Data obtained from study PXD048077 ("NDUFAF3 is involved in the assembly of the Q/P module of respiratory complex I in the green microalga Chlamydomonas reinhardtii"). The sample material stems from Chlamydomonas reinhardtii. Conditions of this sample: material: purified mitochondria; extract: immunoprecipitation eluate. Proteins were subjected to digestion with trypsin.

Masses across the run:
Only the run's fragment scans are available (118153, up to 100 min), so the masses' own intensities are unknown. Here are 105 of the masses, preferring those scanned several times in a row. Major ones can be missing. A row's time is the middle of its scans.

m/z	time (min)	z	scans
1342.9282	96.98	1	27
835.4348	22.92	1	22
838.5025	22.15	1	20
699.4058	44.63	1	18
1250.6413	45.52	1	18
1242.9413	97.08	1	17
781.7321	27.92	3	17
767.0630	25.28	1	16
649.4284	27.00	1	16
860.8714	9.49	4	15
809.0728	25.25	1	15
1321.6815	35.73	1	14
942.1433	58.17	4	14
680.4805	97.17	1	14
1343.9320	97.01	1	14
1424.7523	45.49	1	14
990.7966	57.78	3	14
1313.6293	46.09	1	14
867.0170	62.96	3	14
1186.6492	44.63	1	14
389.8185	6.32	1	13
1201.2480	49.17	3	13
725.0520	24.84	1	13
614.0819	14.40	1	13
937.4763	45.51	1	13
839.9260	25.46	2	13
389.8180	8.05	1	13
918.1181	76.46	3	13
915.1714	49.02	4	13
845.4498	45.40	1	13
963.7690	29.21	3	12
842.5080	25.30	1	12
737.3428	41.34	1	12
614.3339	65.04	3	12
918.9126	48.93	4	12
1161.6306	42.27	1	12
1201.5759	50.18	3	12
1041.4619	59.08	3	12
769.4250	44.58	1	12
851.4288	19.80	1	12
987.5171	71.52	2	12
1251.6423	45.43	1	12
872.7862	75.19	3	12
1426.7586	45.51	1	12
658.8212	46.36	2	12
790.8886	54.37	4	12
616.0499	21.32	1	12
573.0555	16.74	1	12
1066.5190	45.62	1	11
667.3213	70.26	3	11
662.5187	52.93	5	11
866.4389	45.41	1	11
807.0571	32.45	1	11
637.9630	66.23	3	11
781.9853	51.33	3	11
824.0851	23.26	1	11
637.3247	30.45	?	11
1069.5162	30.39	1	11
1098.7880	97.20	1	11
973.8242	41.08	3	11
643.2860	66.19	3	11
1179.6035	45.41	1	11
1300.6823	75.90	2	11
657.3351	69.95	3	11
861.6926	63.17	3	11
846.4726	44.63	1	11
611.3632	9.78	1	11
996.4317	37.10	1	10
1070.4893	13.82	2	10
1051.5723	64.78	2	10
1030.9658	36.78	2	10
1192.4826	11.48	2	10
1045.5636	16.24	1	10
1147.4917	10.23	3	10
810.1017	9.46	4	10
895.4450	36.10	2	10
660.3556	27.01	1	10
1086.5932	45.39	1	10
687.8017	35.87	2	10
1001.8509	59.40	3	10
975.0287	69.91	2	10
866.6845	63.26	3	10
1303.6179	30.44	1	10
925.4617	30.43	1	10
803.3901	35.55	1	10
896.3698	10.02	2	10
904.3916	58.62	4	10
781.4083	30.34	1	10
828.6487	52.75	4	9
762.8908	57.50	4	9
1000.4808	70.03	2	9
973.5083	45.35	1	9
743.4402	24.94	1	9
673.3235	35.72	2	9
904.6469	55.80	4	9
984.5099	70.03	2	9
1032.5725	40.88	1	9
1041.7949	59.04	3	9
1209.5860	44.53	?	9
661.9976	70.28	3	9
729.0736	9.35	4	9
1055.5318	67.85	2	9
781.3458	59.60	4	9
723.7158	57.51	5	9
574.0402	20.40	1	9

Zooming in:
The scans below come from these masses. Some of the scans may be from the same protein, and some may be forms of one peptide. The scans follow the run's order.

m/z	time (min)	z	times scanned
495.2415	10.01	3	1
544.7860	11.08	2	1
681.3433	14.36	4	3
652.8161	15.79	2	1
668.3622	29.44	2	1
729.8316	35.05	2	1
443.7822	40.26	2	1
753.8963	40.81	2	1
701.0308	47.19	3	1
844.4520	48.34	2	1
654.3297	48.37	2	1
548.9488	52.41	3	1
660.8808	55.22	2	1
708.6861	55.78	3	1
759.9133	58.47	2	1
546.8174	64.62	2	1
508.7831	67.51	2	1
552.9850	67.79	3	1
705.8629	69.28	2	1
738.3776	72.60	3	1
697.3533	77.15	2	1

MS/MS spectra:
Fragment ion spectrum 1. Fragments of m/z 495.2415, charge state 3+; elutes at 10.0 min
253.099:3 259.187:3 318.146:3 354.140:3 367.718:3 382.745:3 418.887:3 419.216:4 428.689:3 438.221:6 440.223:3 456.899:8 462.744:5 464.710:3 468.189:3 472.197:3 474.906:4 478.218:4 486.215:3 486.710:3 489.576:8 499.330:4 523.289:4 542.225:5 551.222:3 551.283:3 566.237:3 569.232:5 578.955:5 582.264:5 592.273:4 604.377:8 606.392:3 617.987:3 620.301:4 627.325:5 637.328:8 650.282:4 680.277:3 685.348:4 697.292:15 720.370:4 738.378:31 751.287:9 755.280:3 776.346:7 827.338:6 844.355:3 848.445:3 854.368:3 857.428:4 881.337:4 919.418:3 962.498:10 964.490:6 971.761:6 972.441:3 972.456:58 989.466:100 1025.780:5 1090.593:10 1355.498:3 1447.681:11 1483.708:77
Labelled peaks:
604.377,y5
848.445,y7 +DE
962.498,y8 +N
1090.593,y9 +K
627.325,y10++ +Y
456.899,y11+++ +D
751.287,b6
499.330,y4-H2O
253.099,b4-NH3++
1483.708,precursor
Suggested sequence: DDYKNDESTKLR
Certainty: 90%
From: TIR domain-containing protein (CHLRE_06g278186v5, A0A2K3DP27)

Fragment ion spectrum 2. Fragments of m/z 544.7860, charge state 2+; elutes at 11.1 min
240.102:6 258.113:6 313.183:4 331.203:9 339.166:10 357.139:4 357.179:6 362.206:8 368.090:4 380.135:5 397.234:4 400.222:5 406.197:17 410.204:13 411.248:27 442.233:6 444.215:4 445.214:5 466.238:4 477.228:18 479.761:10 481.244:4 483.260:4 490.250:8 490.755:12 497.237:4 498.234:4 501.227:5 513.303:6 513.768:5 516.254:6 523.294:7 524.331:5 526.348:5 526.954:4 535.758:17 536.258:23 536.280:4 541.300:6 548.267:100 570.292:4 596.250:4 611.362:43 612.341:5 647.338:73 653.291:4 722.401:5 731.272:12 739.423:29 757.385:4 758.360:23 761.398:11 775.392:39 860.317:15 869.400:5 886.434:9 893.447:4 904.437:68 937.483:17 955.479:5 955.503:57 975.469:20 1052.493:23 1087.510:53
Labelled peaks:
406.197,y4
477.228,y5 +A
548.267,y6 +A
647.338,y7 +V
775.392,y8 +Q
904.437,y9 +E
975.469,y10 +A
442.233,b4
541.300,b5 +V
612.341,b6 +A
757.385,y8-H2O
758.360,y8-NH3
886.434,y9-H2O
444.215,y9-NH3++
523.294,b5-H2O
513.303,a5
536.280,precursor-NH3++
339.166,internal EQV-H2O
357.179,internal EQV
Suggested sequence: LAEQVAAGDSK
Certainty: 99%
From: TIR domain-containing protein (CHLRE_06g278186v5, A0A2K3DP27)

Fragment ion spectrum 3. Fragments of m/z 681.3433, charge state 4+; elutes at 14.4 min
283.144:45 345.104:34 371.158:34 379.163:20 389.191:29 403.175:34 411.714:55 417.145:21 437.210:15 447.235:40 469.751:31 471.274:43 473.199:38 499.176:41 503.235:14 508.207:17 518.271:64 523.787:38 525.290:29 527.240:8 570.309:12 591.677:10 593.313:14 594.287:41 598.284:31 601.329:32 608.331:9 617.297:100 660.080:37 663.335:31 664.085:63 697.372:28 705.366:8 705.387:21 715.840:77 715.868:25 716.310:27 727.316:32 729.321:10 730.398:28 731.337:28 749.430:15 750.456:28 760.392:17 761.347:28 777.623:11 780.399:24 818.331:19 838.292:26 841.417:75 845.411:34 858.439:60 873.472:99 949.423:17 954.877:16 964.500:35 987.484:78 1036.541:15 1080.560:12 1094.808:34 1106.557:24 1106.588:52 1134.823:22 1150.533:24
Labelled peaks:
471.274,y4
608.331,y5 +H
705.387,y6 +P
873.472,y8 +PA
601.329,y12++
715.868,y15++ +GGN[+0.9840]
283.144,b4
411.714,b9++
447.235,b10++ +A
964.500,b11 +A
518.271,b12++ +A
1106.557,b13 +A
761.347,b18++
345.104,internal N[+0.9840]GGN[+0.9840]
Suggested sequence: APGGGQRPTAAAAAN[+0.9840]GGN[+0.9840]GVTAPAPHPAQR
Certainty: 75%
Could also be: APGGGQRPTAAAAANGGN[+0.9840]GVTAPAPHPAQR selected as M+1 10%
From: TIR domain-containing protein (CHLRE_06g278186v5, A0A2K3DP27)

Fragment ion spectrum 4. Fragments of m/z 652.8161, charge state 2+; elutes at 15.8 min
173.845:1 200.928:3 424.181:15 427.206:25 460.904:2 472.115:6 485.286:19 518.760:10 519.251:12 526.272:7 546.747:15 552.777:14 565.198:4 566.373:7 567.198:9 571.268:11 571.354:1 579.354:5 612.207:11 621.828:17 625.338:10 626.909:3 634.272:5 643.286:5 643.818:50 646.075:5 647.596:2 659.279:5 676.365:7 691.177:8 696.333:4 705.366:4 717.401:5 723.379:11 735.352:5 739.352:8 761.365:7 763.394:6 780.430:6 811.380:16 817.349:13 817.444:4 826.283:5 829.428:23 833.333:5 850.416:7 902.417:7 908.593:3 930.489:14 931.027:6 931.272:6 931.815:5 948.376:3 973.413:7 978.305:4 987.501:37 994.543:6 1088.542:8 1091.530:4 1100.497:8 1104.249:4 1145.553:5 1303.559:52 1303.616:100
Labelled peaks:
427.206,y3 +HDR
526.272,y4 +V
625.338,y5 +V
829.428,y7 +GF
930.489,y8 +T
987.501,y9 +G
1088.542,y10 +T
643.818,precursor-H2O++
Suggested sequence: ESTGTGFVVHDR
Certainty: 99%
From: Protease Do-like PDZ domain-containing protein (CHLRE_01g013300v5, A0A2K3E5K4)

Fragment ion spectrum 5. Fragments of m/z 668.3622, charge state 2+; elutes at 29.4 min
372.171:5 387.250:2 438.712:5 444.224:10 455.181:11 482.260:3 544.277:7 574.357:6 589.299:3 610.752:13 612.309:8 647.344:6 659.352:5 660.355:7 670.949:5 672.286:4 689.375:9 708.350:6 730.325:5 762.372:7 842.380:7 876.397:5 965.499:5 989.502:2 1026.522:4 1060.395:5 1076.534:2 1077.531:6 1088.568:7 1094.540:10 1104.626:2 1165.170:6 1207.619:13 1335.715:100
Labelled peaks:
574.357,y5
689.375,y6 +N[+0.9840]
965.499,y8 +EF
1094.540,y9 +E
1207.619,y10 +L
647.344,b5
762.372,b6 +N[+0.9840]
438.712,b7++ +N
989.502,b8 +L
1088.568,b9 +V
1076.534,y9-H2O
1077.531,y9-NH3
482.260,b4-H2O
659.352,precursor-H2O++
1335.715,precursor
Suggested sequence: KLEEFN[+0.9840]NLVTK
Certainty: 99%
From: Uncharacterized protein (CHLRE_16g680000v5, A8J3U9)

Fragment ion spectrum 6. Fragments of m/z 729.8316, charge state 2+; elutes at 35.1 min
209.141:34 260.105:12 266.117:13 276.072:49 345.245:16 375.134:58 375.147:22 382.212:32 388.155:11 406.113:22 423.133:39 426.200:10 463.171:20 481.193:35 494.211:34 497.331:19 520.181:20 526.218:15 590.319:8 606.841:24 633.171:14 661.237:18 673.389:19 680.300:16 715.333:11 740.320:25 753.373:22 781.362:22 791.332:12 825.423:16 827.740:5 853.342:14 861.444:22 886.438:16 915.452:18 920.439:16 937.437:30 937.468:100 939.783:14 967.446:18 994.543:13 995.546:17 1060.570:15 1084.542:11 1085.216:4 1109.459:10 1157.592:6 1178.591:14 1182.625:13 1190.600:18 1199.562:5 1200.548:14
Labelled peaks:
590.319,y5
753.373,y6 +Y
937.468,y8 +PS
1084.542,y9 +F
1199.562,y10 +D
680.300,y11++ +C[+57.0215]
260.105,b2 +VC[+57.0215]
375.134,b3 +D
920.439,y8-NH3
423.133,internal C[+57.0215]DF
Suggested sequence: VC[+57.0215]DFPSYDTINK
Certainty: 99%
From: TIR domain-containing protein (CHLRE_06g278186v5, A0A2K3DP27)

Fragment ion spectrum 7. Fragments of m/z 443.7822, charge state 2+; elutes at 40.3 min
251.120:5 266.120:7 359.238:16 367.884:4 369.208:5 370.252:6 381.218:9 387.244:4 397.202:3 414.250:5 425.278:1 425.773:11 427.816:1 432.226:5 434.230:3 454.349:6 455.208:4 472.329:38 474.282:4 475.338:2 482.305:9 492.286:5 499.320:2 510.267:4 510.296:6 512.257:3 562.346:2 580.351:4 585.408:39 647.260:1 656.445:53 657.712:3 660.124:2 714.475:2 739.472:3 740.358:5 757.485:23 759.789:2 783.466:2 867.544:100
Labelled peaks:
359.238,y3 +ALR
472.329,y4 +L
585.408,y5 +L
656.445,y6 +A
757.485,y7 +T
739.472,y7-H2O
370.252,y7-H2O++
397.202,b4-NH3
510.296,b5-NH3
580.351,b6-H2O
Suggested sequence: QTALLALR selected as M+1
Certainty: 99%
From: TIR domain-containing protein (CHLRE_06g278186v5, A0A2K3DP27)

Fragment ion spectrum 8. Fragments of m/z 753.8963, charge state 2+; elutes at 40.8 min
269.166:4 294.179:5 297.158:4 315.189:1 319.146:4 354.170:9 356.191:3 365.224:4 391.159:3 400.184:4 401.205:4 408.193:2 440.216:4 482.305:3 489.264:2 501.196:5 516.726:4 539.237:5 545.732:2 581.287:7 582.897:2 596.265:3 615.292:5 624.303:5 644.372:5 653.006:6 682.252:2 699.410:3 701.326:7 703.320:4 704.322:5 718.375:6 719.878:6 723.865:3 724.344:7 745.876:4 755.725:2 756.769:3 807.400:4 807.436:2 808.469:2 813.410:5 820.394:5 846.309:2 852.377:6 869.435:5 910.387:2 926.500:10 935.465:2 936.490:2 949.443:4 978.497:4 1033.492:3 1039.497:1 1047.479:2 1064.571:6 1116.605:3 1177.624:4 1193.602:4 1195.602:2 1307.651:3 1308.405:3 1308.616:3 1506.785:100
Labelled peaks:
294.179,y2 +FK
365.224,y3 +A
581.287,y5 +SE
936.490,y8 +ELL
1064.571,y9 +Q
1193.602,y10 +E
1307.651,y11 +N
718.375,y12++ +K
813.410,b7
926.500,b8 +L
297.158,b3-NH3
1195.602,b11-H2O
1506.785,precursor
Suggested sequence: AKNEQELLSEAFK
Certainty: 99%
From: TIR domain-containing protein (CHLRE_06g278186v5, A0A2K3DP27)

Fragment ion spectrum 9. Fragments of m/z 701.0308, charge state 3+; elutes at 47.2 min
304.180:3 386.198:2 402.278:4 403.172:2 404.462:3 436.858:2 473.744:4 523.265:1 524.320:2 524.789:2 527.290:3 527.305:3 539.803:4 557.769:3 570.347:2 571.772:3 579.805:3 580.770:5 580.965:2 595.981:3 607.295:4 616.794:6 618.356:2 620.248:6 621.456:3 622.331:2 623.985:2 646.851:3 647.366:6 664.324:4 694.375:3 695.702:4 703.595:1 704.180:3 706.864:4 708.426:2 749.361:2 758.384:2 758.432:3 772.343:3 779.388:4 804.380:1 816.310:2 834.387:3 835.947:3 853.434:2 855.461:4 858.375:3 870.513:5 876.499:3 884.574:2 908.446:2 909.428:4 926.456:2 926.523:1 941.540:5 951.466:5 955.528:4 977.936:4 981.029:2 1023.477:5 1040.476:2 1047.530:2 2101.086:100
Labelled peaks:
870.513,y9
941.540,y10 +A
539.803,y11++ +H
646.851,y13++ +VN[+0.9840]
908.446,b9
1023.477,b10 +N[+0.9840]
580.770,b11++ +H
779.388,b16++
527.290,y5-NH3
571.772,b11-H2O++
607.295,b12-H2O++
664.324,b13-NH3++
2101.086,precursor
Suggested sequence: DALHGLSDVN[+0.9840]HALGGVQAGLR
Certainty: 85%
From: TIR domain-containing protein (CHLRE_06g278186v5, A0A2K3DP27)

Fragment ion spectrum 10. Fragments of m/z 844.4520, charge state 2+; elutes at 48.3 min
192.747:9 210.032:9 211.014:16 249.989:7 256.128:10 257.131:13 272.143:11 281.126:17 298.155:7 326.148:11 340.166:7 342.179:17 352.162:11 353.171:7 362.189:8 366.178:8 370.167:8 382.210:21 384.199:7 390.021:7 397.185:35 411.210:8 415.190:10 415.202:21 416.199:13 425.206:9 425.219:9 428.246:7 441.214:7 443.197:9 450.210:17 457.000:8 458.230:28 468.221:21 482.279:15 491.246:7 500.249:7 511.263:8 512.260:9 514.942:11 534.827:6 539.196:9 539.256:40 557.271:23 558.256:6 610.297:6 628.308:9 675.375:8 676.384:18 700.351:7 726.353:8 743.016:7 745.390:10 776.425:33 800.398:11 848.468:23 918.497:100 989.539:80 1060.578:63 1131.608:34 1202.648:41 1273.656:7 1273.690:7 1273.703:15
Labelled peaks:
675.375,y7
776.425,y8 +T
918.497,y10 +AA
989.539,y11 +A
1060.578,y12 +A
1131.608,y13 +A
1202.648,y14 +A
1273.690,y15 +A
415.190,b6
557.271,b8 +AA
628.308,b9 +A
800.398,y20-NH3++
326.148,b5-H2O
397.185,b6-H2O
468.221,b7-H2O
539.256,b8-H2O
610.297,b9-H2O
Suggested sequence: AAGGSAAAAAAAATALSSAAR
Certainty: 90%
From: TIR domain-containing protein (CHLRE_06g278186v5, A0A2K3DP27)

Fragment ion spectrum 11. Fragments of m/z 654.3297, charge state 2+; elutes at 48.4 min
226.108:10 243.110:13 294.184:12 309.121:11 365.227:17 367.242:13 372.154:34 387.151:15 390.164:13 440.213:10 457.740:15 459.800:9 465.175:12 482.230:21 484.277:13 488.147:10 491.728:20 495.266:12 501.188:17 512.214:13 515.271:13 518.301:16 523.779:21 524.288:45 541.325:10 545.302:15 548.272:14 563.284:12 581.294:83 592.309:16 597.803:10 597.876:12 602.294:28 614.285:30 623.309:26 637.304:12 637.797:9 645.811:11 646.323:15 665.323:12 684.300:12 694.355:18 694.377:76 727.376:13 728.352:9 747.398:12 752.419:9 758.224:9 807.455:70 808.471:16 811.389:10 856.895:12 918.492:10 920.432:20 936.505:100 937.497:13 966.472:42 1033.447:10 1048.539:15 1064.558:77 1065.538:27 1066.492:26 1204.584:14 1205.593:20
Against scan 8, the neutral mass is about 199.13 Da lighter. Recurring here: that scan's y2, y5, y8 and y9. Moved by the same mass: scan 8's b7 to 614.285 (b5 here), b8 to 727.376 (b6 here).
Labelled peaks:
294.184,y2 +FK
581.294,y5 +SEA
694.377,y6 +L
807.455,y7 +L
936.505,y8 +E
1064.558,y9 +Q
372.154,b3 +NEQ
501.188,b4 +E
614.285,b5 +L
727.376,b6 +L
563.284,y5-H2O
918.492,y8-H2O
523.779,y9-H2O++
645.811,precursor-NH3++
387.151,internal EQE
484.277,internal QELL
Suggested sequence: NEQELLSEAFK
Certainty: 99%
From: TIR domain-containing protein (CHLRE_06g278186v5, A0A2K3DP27)

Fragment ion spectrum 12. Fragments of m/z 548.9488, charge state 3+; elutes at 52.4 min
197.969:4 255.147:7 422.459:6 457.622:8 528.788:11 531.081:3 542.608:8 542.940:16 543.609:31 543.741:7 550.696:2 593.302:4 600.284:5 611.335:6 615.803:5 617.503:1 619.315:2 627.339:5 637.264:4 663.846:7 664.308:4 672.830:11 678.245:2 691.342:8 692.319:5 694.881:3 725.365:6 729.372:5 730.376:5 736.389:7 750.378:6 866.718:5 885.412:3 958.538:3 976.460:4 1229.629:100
Labelled peaks:
750.378,y6
1229.629,y10
672.830,y11++ +D
729.372,y12++ +L
542.608,precursor-H2O+++
542.940,precursor-NH3+++
Suggested sequence: WLDPRPEFEEVAR selected as M+1
Certainty: 80%
From: TIR domain-containing protein (CHLRE_06g278186v5, A0A2K3DP27), if the peptide is right

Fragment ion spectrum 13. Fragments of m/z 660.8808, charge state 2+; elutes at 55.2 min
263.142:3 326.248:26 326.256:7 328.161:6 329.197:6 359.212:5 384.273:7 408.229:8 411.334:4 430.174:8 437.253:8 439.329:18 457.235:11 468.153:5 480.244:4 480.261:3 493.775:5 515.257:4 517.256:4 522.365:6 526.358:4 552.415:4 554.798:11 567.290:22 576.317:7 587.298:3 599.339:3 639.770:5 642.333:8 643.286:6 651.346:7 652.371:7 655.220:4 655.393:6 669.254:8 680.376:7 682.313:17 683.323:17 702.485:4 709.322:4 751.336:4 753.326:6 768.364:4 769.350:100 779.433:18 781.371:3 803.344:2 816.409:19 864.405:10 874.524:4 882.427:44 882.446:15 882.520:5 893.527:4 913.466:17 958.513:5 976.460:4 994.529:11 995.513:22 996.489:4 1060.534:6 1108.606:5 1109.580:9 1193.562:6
Labelled peaks:
480.261,y4
567.290,y5 +S
682.313,y6 +N[+0.9840]
769.350,y7 +S
882.427,y8 +I
995.513,y9 +I
1108.606,y10 +L
554.798,y10++
326.248,b3 +VLL
439.329,b4 +I
552.415,b5 +I
751.336,y7-H2O
864.405,y8-H2O
411.334,a4
652.371,precursor-NH3++
Suggested sequence: VLLIISN[+0.9840]SAAYR
Certainty: 99%
From: TIR domain-containing protein (CHLRE_06g278186v5, A0A2K3DP27)

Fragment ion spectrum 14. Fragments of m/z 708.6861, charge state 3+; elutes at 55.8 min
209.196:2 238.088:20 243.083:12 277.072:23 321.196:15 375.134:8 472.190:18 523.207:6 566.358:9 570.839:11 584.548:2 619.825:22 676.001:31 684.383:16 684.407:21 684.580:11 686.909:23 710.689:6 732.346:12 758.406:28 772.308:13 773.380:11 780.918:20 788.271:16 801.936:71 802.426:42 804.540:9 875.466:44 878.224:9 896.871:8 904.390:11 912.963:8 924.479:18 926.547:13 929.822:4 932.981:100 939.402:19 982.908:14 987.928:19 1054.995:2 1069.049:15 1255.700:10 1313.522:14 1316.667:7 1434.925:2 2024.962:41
Labelled peaks:
684.407,y6
926.547,y8 +NK
570.839,y10++ +TI
1255.700,y11 +D
801.936,y14++ +PSY
875.466,y15++ +F
932.981,y16++ +D
2024.962,y17 +C[+57.0215]
375.134,b3 +VC[+57.0215]D
924.479,y16-NH3++
Suggested sequence: VC[+57.0215]DFPSYDTINKLPEAVR
Certainty: 90%
From: TIR domain-containing protein (CHLRE_06g278186v5, A0A2K3DP27)

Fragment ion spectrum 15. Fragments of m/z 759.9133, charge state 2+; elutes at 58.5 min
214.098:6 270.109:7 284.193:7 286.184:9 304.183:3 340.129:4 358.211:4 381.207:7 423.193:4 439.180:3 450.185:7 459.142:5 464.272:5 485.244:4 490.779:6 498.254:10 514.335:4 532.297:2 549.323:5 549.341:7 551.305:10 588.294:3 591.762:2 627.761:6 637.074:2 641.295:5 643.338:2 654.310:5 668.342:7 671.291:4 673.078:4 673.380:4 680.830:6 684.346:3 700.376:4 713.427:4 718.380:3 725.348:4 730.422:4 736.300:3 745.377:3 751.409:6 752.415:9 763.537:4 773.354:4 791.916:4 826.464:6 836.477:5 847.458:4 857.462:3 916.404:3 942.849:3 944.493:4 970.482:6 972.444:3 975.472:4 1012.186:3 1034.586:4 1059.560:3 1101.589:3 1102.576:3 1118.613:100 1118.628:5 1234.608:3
Labelled peaks:
549.323,y4
381.207,y6++ +PD
1118.613,y9 +PFL
498.254,b5
970.482,b9
532.297,y4-NH3
857.462,y7-NH3
1101.589,y9-NH3
358.211,internal PFL
Suggested sequence: LATDPFLPDAFRR
Certainty: 85%
From: Uncharacterized protein (CHLRE_16g680000v5, A8J3U9)

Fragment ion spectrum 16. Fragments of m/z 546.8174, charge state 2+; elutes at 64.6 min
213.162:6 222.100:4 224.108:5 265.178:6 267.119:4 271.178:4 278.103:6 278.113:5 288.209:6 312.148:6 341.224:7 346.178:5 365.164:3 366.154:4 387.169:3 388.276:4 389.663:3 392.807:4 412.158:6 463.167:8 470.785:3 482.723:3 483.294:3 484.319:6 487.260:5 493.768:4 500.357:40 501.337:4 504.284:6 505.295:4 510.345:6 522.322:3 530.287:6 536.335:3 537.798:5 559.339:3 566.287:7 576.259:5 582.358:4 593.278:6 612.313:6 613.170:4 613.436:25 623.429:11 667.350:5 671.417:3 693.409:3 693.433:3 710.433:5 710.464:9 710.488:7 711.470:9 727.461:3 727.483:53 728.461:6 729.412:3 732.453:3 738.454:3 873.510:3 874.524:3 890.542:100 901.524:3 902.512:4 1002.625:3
Labelled peaks:
500.357,y4
613.436,y5 +L
727.483,y6 +N
890.542,y7 +Y
366.154,b3 +AMY
593.278,b5 +NL
271.178,y2-NH3
710.464,y6-NH3
873.510,y7-NH3
463.167,b4-NH3
576.259,b5-NH3
213.162,internal LV
278.113,internal YN
504.284,internal YNLL
Suggested sequence: AMYNLLVLR
Certainty: 99%
From: TIR domain-containing protein (CHLRE_06g278186v5, A0A2K3DP27)

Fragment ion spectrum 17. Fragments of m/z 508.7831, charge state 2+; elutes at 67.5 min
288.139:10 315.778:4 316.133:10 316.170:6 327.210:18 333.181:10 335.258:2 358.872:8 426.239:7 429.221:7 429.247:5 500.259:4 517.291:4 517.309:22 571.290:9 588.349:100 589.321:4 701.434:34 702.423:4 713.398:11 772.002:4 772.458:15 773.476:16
Labelled peaks:
517.309,y5
588.349,y6 +A
701.434,y7 +L
772.458,y8 +A
316.133,b3 +[+42.0106]-AMA
429.221,b4 +L
500.259,b5 +A
571.290,b6 +A
429.247,y4-NH3
288.139,a3
316.170,internal MAL
Suggested sequence: [+42.0106]-AMALAALGTR
Certainty: 99%
From: TIR domain-containing protein (CHLRE_06g278186v5, A0A2K3DP27)

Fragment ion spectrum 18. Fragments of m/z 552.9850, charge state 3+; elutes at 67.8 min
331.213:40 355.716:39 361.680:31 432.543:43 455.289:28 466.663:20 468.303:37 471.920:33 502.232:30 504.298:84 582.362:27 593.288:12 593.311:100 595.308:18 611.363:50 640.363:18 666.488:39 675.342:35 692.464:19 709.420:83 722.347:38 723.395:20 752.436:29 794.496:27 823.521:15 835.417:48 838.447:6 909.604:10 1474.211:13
Labelled peaks:
331.213,y3 +GVR
593.311,y5 +FD
722.347,y6 +E
361.680,y6++
835.417,y7 +L
709.420,b7
468.303,b9++ +LL
455.289,internal VLLE
Suggested sequence: VLKPGDVLLEFDGVR
Certainty: 90%
From: Protease Do-like PDZ domain-containing protein (CHLRE_01g013300v5, A0A2K3E5K4)

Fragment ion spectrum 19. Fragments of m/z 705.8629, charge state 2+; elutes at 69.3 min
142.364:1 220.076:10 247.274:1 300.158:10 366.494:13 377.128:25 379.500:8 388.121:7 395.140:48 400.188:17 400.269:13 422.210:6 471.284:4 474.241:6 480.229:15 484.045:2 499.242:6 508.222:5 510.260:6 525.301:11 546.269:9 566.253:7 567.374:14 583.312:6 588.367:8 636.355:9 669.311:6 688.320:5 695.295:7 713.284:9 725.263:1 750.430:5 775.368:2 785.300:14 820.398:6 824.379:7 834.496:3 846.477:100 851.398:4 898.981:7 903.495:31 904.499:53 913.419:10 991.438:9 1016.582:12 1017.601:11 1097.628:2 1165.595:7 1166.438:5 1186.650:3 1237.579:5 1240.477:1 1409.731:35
Labelled peaks:
636.355,y5
846.477,y7 +PL
903.495,y8 +G
1016.582,y9 +L
395.140,b3 +C[+57.0215]SF
508.222,b4 +L
775.368,b7 +GPL
377.128,b3-H2O
220.076,a2
Suggested sequence: C[+57.0215]SFLGPLYNLAR
Certainty: 90%
From: TIR domain-containing protein (CHLRE_06g278186v5, A0A2K3DP27)

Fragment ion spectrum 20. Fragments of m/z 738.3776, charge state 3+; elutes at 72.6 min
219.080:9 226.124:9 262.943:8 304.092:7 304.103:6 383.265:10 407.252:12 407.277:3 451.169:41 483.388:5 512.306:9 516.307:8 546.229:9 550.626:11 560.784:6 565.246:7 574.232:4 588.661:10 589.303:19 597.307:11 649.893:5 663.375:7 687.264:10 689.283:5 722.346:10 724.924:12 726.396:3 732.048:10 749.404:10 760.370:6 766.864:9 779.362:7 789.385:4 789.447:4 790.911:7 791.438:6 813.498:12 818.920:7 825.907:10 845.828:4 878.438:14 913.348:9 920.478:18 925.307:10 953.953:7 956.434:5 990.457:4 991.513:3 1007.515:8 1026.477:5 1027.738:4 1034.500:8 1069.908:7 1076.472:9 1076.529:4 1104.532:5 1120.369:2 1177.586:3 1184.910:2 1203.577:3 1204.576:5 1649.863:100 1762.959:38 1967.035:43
Labelled peaks:
597.307,y5
760.370,y6 +Y
1649.863,y15
1762.959,y16 +I
1967.035,y18 +GF
304.092,b3 +DMG
451.169,b4 +F
560.784,y10-H2O++
546.229,b5-H2O
219.080,a2
Suggested sequence: DMGFIPSLITLGHAYPTDHK
Certainty: 85%
From: TIR domain-containing protein (CHLRE_06g278186v5, A0A2K3DP27)

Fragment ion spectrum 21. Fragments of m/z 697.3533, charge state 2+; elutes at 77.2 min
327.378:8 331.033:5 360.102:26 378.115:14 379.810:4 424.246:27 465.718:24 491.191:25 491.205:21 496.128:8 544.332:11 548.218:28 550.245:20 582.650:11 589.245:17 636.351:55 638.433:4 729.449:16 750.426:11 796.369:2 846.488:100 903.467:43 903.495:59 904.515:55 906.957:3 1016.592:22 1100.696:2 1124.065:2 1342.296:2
Labelled peaks:
636.351,y5
846.488,y7 +PL
903.495,y8 +G
1016.592,y9 +L
378.115,b3 +C[+39.9949]SF
491.191,b4 +L
548.218,b5 +G
360.102,b3-H2O
Suggested sequence: C[+39.9949]SFLGPLYNLAR
Certainty: 40%
From: TIR domain-containing protein (CHLRE_06g278186v5, A0A2K3DP27), if the peptide is right

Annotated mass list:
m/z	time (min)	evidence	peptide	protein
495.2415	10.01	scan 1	DDYKNDESTKLR	TIR domain-containing protein (A0A2K3DP27)
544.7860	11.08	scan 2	LAEQVAAGDSK	TIR domain-containing protein (A0A2K3DP27)
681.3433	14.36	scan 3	APGGGQRPTAAAAAN[+0.9840]GGN[+0.9840]GVTAPAPHPAQR (uncertain)	TIR domain-containing protein (A0A2K3DP27)
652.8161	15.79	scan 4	ESTGTGFVVHDR	Protease Do-like PDZ domain-containing protein (A0A2K3E5K4)
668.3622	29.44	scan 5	KLEEFN[+0.9840]NLVTK	Uncharacterized protein (A8J3U9)
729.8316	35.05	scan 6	VC[+57.0215]DFPSYDTINK	TIR domain-containing protein (A0A2K3DP27)
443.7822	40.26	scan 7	QTALLALR selected as M+1	TIR domain-containing protein (A0A2K3DP27)
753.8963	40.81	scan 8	AKNEQELLSEAFK	TIR domain-containing protein (A0A2K3DP27)
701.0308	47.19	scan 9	DALHGLSDVN[+0.9840]HALGGVQAGLR	TIR domain-containing protein (A0A2K3DP27)
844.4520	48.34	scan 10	AAGGSAAAAAAAATALSSAAR	TIR domain-containing protein (A0A2K3DP27)
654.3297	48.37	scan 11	NEQELLSEAFK	TIR domain-containing protein (A0A2K3DP27)
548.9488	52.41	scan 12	WLDPRPEFEEVAR selected as M+1 (uncertain)	TIR domain-containing protein (A0A2K3DP27), if the peptide is right
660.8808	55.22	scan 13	VLLIISN[+0.9840]SAAYR	TIR domain-containing protein (A0A2K3DP27)
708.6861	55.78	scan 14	VC[+57.0215]DFPSYDTINKLPEAVR	TIR domain-containing protein (A0A2K3DP27)
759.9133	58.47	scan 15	LATDPFLPDAFRR	Uncharacterized protein (A8J3U9)
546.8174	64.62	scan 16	AMYNLLVLR	TIR domain-containing protein (A0A2K3DP27)
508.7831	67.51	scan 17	[+42.0106]-AMALAALGTR	TIR domain-containing protein (A0A2K3DP27)
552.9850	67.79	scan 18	VLKPGDVLLEFDGVR	Protease Do-like PDZ domain-containing protein (A0A2K3E5K4)
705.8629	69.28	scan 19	C[+57.0215]SFLGPLYNLAR	TIR domain-containing protein (A0A2K3DP27)
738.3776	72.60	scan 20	DMGFIPSLITLGHAYPTDHK	TIR domain-containing protein (A0A2K3DP27)
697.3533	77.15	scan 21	C[+39.9949]SFLGPLYNLAR (only a guess)	TIR domain-containing protein (A0A2K3DP27), if the peptide is right

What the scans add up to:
- Scans 1, 2, 3, 6, 7, 8, 9, 10, 11, 13, 14, 16, 17, 19 and 20: 15 peptides of TIR domain-containing protein (CHLRE_06g278186v5, A0A2K3DP27). These scans cover residues 2-22, 35-46, 108-115, 123-135, 162-173, 178-209, 271-291, 475-483, 556-573, 630-659 and 824-844 of its 937 residues. Scans 12 and 21 may belong here too.
- Scans 4 and 18: 2 peptides of Protease Do-like PDZ domain-containing protein (CHLRE_01g013300v5, A0A2K3E5K4). These scans cover residues 274-285 and 495-509 of its 739 residues.
- Scans 5 and 15: 2 peptides of Uncharacterized protein (CHLRE_16g680000v5, A8J3U9). These scans cover residues 93-105 and 217-227 of its 233 residues.